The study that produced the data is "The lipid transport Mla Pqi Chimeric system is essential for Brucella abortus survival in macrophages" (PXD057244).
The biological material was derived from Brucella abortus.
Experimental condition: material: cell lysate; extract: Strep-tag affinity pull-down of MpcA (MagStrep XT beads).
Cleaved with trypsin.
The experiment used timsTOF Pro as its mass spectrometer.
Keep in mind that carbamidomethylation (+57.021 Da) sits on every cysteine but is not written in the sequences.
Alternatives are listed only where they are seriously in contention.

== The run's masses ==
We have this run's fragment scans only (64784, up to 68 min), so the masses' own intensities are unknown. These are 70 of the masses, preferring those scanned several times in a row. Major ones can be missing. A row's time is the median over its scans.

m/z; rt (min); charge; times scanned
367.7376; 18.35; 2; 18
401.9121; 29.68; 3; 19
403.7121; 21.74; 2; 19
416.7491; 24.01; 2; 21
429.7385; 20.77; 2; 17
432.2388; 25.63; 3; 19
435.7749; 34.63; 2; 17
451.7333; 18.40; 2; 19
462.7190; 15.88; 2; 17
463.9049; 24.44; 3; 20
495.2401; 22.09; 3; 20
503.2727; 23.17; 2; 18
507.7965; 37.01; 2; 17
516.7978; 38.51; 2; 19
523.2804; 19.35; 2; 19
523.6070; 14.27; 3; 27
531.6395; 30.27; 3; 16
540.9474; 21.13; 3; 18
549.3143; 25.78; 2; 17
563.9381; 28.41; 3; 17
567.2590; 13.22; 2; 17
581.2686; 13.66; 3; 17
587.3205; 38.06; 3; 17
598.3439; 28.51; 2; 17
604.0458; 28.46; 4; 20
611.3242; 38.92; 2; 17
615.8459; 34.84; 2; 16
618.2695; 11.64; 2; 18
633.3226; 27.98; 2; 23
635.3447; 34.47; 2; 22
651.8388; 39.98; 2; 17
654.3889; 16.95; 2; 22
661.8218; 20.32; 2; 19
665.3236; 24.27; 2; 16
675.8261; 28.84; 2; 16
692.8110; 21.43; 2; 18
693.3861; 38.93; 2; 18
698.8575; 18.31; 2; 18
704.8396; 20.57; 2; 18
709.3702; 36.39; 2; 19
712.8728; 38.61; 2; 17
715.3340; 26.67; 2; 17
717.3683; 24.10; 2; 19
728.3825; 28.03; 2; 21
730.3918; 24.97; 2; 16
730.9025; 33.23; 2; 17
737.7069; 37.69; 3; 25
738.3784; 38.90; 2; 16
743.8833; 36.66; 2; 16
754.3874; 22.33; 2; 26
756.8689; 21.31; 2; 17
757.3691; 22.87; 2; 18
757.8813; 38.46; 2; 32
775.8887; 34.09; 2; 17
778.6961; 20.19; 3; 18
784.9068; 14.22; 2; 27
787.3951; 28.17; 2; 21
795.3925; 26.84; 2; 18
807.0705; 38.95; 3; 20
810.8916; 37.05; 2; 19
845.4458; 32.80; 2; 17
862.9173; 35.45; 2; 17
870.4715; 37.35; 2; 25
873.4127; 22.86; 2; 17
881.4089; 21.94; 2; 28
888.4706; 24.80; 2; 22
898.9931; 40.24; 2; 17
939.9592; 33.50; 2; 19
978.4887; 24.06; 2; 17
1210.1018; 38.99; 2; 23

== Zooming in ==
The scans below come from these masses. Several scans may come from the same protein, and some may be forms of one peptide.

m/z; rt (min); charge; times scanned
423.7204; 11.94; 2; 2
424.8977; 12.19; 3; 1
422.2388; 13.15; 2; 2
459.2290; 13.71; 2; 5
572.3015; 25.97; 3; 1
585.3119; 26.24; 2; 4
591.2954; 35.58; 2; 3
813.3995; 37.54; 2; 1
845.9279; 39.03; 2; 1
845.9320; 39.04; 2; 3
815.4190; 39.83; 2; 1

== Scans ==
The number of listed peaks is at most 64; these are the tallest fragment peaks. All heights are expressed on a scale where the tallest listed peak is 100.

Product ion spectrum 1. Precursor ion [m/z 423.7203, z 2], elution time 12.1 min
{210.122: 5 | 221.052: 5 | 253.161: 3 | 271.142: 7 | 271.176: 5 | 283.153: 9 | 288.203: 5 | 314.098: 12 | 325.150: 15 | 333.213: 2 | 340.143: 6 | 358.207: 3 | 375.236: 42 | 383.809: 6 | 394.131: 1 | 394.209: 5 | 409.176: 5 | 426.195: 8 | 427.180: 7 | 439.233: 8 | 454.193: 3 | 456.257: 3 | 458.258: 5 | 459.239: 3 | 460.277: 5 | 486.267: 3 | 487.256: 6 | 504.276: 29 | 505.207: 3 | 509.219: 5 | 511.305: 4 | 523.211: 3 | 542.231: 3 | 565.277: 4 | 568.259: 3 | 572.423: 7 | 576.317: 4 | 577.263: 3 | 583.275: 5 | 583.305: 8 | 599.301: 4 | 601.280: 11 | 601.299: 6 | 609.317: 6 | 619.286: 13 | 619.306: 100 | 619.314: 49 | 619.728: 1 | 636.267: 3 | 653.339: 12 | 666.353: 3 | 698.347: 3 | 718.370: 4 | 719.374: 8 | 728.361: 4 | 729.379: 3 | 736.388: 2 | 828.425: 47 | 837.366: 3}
Proposed peptides: {"QVDESLR": "99%"}
Source protein: Metallo-beta-lactamase family protein (BruAb1_0831, Q57DT6)
Annotation:
210.12 b2-18
271.18 y2-17
288.20 y2
325.15 b3-18
358.21 y3-17
375.24 y3
454.19 b4-18
486.27 y4-18
487.26 y4-17
504.28 y4
601.30 y5-18
619.31 y5
718.37 y6

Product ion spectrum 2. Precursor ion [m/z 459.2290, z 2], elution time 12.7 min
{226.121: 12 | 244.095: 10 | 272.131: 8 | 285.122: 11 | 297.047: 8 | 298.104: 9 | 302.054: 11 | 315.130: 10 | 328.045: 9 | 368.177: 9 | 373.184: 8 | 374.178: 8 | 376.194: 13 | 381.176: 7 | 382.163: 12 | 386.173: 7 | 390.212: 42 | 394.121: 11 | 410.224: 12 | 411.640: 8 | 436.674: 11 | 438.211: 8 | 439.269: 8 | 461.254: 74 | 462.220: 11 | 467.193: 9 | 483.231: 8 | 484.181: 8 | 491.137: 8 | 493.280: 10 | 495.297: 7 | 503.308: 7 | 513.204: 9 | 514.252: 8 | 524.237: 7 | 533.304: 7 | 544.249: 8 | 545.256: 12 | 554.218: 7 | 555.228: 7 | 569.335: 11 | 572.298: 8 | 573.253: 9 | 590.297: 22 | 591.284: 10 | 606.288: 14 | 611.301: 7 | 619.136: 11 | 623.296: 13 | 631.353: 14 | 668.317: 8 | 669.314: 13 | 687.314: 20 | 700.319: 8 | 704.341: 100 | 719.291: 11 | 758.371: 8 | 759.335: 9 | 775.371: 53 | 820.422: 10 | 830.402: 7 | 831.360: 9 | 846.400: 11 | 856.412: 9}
Proposed peptides: {"AAANEAWGK": "99%"}
Source protein: Metallo-beta-lactamase family protein (BruAb1_0831, Q57DT6)
Annotation:
315.13 int. ANE
373.18 y3-17
390.21 y3
461.25 y4
590.30 y5
687.31 y6-17
704.34 y6
775.37 y7
846.40 y8

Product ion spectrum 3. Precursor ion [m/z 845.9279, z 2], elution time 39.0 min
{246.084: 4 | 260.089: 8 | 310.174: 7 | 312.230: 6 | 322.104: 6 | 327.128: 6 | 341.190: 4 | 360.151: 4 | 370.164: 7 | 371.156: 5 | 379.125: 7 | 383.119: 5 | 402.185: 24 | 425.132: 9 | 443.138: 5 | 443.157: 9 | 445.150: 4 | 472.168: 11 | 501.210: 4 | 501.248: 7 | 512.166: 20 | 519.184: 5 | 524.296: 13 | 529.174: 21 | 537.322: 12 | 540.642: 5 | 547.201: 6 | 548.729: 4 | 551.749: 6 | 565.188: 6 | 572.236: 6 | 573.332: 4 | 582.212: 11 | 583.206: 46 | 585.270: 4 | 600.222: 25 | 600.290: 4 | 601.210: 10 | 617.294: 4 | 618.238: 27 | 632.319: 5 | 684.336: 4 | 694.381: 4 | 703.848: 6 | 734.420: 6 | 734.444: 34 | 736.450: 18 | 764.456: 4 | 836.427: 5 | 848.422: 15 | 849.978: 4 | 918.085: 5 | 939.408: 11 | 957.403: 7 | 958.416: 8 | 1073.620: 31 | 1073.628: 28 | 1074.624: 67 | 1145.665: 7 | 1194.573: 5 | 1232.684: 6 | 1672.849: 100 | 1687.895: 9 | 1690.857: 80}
Proposed peptides: {"QSEDSAPEIPITIYK": "90%"}
Source protein: Metallo-beta-lactamase family protein (BruAb1_0831, Q57DT6)
Annotation:
310.17 y2
327.13 b3-18
371.16 int. DSAP
443.14 b4-17
537.32 y9^2+
547.20 b5
600.22 b6-18
601.21 b6-17
618.24 b6
734.44 y6
939.41 b9-18
957.40 b9
1073.63 y9
1690.86 p

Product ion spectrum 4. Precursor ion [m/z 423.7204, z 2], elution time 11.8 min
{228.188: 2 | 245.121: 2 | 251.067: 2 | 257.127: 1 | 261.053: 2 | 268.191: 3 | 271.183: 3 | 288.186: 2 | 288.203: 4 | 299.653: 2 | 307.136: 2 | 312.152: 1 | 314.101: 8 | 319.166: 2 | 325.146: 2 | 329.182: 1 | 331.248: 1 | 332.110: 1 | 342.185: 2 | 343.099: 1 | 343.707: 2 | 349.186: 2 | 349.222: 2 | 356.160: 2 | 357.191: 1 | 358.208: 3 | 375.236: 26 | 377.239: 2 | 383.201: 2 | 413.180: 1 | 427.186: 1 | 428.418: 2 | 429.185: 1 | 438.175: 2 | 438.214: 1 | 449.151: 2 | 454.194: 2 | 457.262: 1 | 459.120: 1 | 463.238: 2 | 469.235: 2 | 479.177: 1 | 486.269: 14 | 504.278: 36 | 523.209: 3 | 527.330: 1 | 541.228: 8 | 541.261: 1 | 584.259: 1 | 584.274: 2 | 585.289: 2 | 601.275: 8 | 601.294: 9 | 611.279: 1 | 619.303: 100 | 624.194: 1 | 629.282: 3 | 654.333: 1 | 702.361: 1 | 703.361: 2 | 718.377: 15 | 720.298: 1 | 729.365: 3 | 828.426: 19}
The same precursor as scan 1 and at about the same time. Recurring here: scan 1's y2, y3, y4, y5 and y6.
Proposed peptides: {"QVDESLR": "99%"}
Source protein: Metallo-beta-lactamase family protein (BruAb1_0831, Q57DT6)
Annotation:
288.20 y2
314.10 int. DES-18
332.11 int. DES
358.21 y3-17
375.24 y3
454.19 b4-18
486.27 y4-18
504.28 y4
541.23 b5-18
601.29 y5-18
619.30 y5
718.38 y6

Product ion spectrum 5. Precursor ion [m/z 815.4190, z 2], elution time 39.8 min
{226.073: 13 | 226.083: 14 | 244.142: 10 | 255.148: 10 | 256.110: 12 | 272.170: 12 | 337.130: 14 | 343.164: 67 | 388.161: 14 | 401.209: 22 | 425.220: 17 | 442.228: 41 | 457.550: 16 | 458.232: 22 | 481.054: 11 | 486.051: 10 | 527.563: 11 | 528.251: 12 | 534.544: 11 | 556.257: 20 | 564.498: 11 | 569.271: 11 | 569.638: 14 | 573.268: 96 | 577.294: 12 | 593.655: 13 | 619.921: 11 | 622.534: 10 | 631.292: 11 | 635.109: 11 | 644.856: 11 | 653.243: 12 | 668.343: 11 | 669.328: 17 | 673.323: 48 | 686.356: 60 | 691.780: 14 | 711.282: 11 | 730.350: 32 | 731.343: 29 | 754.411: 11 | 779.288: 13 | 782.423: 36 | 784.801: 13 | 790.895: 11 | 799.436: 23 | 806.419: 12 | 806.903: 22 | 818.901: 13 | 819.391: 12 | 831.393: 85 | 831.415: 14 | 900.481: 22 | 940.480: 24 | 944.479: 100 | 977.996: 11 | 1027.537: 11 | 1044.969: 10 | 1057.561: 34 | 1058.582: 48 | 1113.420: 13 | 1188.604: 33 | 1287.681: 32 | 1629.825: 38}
Proposed peptides: {"ENVVMILTGSQGEPR": "99%"}
Source protein: Metallo-beta-lactamase family protein (BruAb1_0831, Q57DT6)
Annotation:
226.08 b2-18
255.15 y2-17
272.17 y2
343.16 b3
401.21 y3
442.23 b4
458.23 y4
569.27 y5-17
573.27 b5
668.34 b6-18
669.33 b6-17
673.32 y6
686.36 b6
730.35 y7
782.42 b7-17
799.44 b7
806.42 p-18^2+
806.90 p-17^2+
831.39 y8
900.48 b8
940.48 b9-17
944.48 y9
1057.56 y10
1188.60 y11
1287.68 y12
1629.83 p

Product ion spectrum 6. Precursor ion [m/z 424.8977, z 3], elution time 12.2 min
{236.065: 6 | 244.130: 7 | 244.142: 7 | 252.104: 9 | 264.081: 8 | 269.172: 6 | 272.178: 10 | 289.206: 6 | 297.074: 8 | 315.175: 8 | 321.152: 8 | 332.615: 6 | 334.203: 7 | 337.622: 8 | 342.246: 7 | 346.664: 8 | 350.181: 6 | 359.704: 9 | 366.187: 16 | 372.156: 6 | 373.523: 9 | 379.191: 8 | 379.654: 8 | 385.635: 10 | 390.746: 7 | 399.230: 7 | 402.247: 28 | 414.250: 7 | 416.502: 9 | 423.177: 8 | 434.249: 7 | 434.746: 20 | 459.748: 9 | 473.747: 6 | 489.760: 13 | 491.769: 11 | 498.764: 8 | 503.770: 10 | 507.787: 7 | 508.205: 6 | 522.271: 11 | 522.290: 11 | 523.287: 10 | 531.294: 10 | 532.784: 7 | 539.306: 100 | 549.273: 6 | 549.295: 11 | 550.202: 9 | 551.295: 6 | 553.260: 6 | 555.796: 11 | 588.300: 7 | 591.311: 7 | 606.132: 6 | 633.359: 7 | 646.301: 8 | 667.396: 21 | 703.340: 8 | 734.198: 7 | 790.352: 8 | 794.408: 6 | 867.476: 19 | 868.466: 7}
Proposed peptides: {"YLEAEKHNLR": "99%"}
Source protein: Metallo-beta-lactamase family protein (BruAb1_0831, Q57DT6)
Annotation:
334.20 y5^2+
402.25 y3
434.25 y7^2+
489.76 y8-18^2+
498.76 y8^2+
522.27 y4-17
539.31 y4
667.40 y5
867.48 y7

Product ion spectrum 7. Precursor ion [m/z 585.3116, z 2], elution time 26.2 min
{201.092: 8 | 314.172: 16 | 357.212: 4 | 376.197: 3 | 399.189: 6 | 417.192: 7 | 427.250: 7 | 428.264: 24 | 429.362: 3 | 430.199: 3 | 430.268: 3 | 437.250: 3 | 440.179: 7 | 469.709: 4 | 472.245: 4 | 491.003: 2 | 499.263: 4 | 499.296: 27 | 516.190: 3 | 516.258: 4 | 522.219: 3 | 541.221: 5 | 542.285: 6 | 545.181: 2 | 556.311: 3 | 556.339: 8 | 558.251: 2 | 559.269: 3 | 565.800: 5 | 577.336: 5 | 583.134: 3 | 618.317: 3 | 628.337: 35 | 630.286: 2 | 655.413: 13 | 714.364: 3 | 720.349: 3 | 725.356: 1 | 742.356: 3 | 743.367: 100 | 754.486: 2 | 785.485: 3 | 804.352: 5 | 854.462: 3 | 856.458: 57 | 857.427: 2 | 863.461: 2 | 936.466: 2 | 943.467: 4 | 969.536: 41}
Proposed peptides: {"AEIIDEAPVGR": "99%"}
Source protein: Metallo-beta-lactamase family protein (BruAb1_0831, Q57DT6)
Annotation:
314.17 b3
427.25 b4
428.26 y4
499.30 y5
542.29 b5
628.34 y6
714.36 a7
725.36 y7-18
742.36 b7
743.37 y7
856.46 y8
969.54 y9

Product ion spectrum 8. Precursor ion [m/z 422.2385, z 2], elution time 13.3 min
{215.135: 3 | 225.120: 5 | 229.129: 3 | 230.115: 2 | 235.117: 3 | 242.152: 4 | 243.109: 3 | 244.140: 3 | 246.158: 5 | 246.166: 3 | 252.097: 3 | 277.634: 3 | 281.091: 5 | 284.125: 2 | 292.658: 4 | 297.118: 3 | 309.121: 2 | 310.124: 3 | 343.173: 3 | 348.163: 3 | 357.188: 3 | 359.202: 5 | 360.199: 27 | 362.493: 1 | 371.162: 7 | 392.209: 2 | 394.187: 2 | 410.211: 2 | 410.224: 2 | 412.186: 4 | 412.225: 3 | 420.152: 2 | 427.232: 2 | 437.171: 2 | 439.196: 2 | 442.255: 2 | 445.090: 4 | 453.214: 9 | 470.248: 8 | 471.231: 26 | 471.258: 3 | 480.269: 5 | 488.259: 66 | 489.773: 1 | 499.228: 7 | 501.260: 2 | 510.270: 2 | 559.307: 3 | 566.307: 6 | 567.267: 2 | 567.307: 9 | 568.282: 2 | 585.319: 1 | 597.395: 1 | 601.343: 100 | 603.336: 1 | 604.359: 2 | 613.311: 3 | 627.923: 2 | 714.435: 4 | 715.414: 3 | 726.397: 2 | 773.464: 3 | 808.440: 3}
Proposed peptides: {"ELIQNAR": "99%"}
Source protein: Metallo-beta-lactamase family protein (BruAb1_0831, Q57DT6)
Annotation:
229.13 y2-17
242.15 int. IQ
243.11 int. QN
246.16 y2
292.66 y5-17^2+
343.17 y3-17
360.20 y3
427.23 int. IQNA
470.25 y4-18
471.23 y4-17
488.26 y4
601.34 y5
714.44 y6

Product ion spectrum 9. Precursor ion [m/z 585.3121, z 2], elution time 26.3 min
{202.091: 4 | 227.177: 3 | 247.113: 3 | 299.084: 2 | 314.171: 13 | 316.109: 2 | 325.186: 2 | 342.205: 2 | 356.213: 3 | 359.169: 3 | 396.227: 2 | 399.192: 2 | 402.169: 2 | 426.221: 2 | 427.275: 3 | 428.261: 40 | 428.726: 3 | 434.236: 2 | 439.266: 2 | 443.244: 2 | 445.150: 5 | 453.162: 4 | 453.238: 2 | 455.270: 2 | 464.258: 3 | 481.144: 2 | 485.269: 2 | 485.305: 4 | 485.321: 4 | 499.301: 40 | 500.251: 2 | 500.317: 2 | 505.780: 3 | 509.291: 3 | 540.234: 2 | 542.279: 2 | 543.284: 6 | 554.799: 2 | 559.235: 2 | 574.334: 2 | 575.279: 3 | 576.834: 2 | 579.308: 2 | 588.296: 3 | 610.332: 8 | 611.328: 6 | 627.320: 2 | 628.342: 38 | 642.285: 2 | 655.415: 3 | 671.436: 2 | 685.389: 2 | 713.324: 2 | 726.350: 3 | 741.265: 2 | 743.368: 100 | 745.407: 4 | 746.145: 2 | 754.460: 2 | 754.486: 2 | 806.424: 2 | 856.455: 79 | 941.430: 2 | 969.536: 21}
The same precursor as scan 7 and at about the same time. The peaks in common include that scan's b3, b5, y4, y5, y6, y7, y8 and y9.
Proposed peptides: {"AEIIDEAPVGR": "99%"}
Source protein: Metallo-beta-lactamase family protein (BruAb1_0831, Q57DT6)
Annotation:
227.18 int. II
314.17 b3
325.19 int. APVG
428.26 y4
428.73 y8^2+
485.27 y9^2+
499.30 y5
542.28 b5
610.33 y6-18
628.34 y6
726.35 y7-17
743.37 y7
856.46 y8
969.54 y9

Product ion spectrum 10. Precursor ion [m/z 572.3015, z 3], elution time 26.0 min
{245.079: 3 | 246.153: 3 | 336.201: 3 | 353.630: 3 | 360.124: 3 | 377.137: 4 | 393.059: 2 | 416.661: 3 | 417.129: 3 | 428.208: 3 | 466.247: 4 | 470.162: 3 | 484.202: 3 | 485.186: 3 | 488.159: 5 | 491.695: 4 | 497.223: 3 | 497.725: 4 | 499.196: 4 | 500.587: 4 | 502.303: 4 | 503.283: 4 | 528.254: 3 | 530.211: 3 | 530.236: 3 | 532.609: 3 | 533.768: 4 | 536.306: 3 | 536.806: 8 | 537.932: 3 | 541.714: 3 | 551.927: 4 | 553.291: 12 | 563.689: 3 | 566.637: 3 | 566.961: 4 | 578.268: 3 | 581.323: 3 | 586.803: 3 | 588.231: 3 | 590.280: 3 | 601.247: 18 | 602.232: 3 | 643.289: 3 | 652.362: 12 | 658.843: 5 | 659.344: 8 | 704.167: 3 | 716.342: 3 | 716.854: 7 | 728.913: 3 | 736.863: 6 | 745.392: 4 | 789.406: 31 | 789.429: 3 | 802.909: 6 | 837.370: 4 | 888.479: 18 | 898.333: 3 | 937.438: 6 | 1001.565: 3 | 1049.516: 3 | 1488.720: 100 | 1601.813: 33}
Proposed peptides: {"IIGDEDALVHVSGHPR": "99%"}
Source protein: Metallo-beta-lactamase family protein (BruAb1_0831, Q57DT6)
Annotation:
245.08 int. DE
336.20 int. VHV
466.25 y4
536.81 y10^2+
553.29 y5
643.29 b6
652.36 y6
658.84 y12^2+
659.34 y12^2+ isotope
716.34 y13^2+
789.41 y7
888.48 y8
1001.57 y9
1488.72 y14
1601.81 y15

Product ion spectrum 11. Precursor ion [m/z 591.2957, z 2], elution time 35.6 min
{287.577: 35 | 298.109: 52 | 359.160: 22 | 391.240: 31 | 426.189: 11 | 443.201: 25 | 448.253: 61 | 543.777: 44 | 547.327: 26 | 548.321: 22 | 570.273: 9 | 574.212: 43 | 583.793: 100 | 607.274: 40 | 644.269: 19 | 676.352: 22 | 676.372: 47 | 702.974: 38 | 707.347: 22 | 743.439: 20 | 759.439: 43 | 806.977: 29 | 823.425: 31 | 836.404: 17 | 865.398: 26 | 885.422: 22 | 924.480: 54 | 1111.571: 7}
Proposed peptides: {"AGETFEVGPFK": "99%"}
Source protein: Metallo-beta-lactamase family protein (BruAb1_0831, Q57DT6)
Annotation:
359.16 b4
391.24 y3
448.25 y4
547.33 y5
676.37 y6
823.43 y7
924.48 y8

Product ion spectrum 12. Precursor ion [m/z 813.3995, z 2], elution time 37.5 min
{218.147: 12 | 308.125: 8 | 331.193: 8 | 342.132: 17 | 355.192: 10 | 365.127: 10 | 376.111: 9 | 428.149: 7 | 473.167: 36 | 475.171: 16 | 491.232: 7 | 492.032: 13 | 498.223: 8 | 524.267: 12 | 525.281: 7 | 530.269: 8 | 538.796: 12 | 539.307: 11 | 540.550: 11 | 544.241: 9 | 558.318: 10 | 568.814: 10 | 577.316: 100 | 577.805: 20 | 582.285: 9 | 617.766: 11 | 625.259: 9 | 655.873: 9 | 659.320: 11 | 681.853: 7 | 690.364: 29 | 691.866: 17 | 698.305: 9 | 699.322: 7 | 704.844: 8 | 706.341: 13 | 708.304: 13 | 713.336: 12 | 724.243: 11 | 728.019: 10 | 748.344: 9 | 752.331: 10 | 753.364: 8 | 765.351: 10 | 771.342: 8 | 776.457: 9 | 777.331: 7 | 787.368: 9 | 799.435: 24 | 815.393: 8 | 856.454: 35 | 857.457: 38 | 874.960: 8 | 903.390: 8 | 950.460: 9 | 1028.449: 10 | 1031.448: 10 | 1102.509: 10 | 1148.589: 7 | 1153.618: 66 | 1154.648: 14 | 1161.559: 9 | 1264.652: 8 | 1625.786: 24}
Proposed peptides: {"MDPEPSLGPVIDEAR": "90%"}
Source protein: Metallo-beta-lactamase family protein (BruAb1_0831, Q57DT6)
Annotation:
342.13 int. DPE
473.17 b4
577.32 y11^2+
681.85 y13-17^2+
690.36 y13^2+
752.33 b7-18
799.44 y7
856.45 y8
857.46 y8 isotope
1153.62 y11
1264.65 y12-18
1625.79 p

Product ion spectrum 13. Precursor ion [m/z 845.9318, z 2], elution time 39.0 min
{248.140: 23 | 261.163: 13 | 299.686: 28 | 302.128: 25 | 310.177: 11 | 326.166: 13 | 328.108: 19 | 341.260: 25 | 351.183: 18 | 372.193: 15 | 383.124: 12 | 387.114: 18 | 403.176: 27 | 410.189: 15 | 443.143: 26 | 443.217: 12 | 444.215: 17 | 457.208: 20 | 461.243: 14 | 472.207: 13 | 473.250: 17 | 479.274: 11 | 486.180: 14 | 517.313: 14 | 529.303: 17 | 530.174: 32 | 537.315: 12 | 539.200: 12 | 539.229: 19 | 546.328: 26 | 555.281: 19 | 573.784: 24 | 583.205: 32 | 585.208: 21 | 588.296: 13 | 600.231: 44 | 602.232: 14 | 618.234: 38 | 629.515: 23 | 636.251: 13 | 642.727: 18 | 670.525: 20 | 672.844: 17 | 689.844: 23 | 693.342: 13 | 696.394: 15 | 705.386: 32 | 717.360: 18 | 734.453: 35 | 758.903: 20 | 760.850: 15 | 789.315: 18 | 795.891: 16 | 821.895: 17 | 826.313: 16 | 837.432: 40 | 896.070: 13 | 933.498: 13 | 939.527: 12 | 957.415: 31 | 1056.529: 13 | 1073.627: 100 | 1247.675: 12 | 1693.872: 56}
The same precursor as scan 3 and at about the same time. The peaks in common include that scan's b6, b9, y2, y6, y9 and y9^2+.
Proposed peptides: {"QSEDSAPEIPITIYK": "60%"}
Source protein: Metallo-beta-lactamase family protein (BruAb1_0831, Q57DT6), if the peptide is right
Annotation:
310.18 y2
443.14 b4-17
530.17 b5-17
537.32 y9^2+
600.23 b6-18
618.23 b6
734.45 y6
826.31 b8-18
957.42 b9
1073.63 y9

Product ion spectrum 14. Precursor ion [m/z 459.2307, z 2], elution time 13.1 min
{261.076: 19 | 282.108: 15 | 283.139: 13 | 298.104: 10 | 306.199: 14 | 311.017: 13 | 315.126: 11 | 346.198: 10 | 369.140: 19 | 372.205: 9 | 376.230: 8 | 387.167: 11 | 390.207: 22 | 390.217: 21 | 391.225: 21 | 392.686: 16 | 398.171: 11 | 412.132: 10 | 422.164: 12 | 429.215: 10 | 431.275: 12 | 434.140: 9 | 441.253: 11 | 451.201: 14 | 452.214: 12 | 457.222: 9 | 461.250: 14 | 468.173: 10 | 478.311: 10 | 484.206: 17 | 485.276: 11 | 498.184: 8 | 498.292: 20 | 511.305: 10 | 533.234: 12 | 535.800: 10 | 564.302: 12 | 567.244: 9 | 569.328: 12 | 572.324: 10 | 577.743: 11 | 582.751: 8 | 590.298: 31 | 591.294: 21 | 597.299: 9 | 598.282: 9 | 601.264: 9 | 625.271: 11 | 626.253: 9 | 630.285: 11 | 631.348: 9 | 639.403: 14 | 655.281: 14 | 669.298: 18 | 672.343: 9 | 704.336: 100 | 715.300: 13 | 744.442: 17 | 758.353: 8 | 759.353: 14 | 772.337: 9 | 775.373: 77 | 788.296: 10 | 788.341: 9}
Same precursor as scan 2 and at about the same time. Shared peaks include scan 2's y3, y4, y5, y6 and y7.
Proposed peptides: {"AAANEAWGK": "99%"}
Source protein: Metallo-beta-lactamase family protein (BruAb1_0831, Q57DT6)
Annotation:
372.21 y3-18
387.17 int. EAW
390.22 y3
461.25 y4
590.30 y5
704.34 y6
758.35 y7-17
775.37 y7

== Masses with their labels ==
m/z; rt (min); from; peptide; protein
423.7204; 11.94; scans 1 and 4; QVDESLR; Metallo-beta-lactamase family protein (Q57DT6)
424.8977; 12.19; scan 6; YLEAEKHNLR; Metallo-beta-lactamase family protein (Q57DT6)
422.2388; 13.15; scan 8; ELIQNAR; Metallo-beta-lactamase family protein (Q57DT6)
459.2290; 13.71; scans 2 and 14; AAANEAWGK; Metallo-beta-lactamase family protein (Q57DT6)
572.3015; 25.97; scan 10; IIGDEDALVHVSGHPR; Metallo-beta-lactamase family protein (Q57DT6)
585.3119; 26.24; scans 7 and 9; AEIIDEAPVGR; Metallo-beta-lactamase family protein (Q57DT6)
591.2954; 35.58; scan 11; AGETFEVGPFK; Metallo-beta-lactamase family protein (Q57DT6)
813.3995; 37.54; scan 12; MDPEPSLGPVIDEAR; Metallo-beta-lactamase family protein (Q57DT6)
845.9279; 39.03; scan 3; QSEDSAPEIPITIYK; Metallo-beta-lactamase family protein (Q57DT6)
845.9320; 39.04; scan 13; QSEDSAPEIPITIYK (uncertain); Metallo-beta-lactamase family protein (Q57DT6), if the peptide is right
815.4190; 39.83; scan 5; ENVVMILTGSQGEPR; Metallo-beta-lactamase family protein (Q57DT6)

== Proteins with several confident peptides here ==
- Scans 1, 2, 3, 4, 5, 6, 7, 8, 9, 10, 11, 12 and 14: 10 peptides of Metallo-beta-lactamase family protein (BruAb1_0831, Q57DT6). These scans cover residues 63-72, 113-138, 171-185, 215-228, 295-309, 359-374, 431-441 and 538-546 of its 558 residues. Scan 13 may belong here too.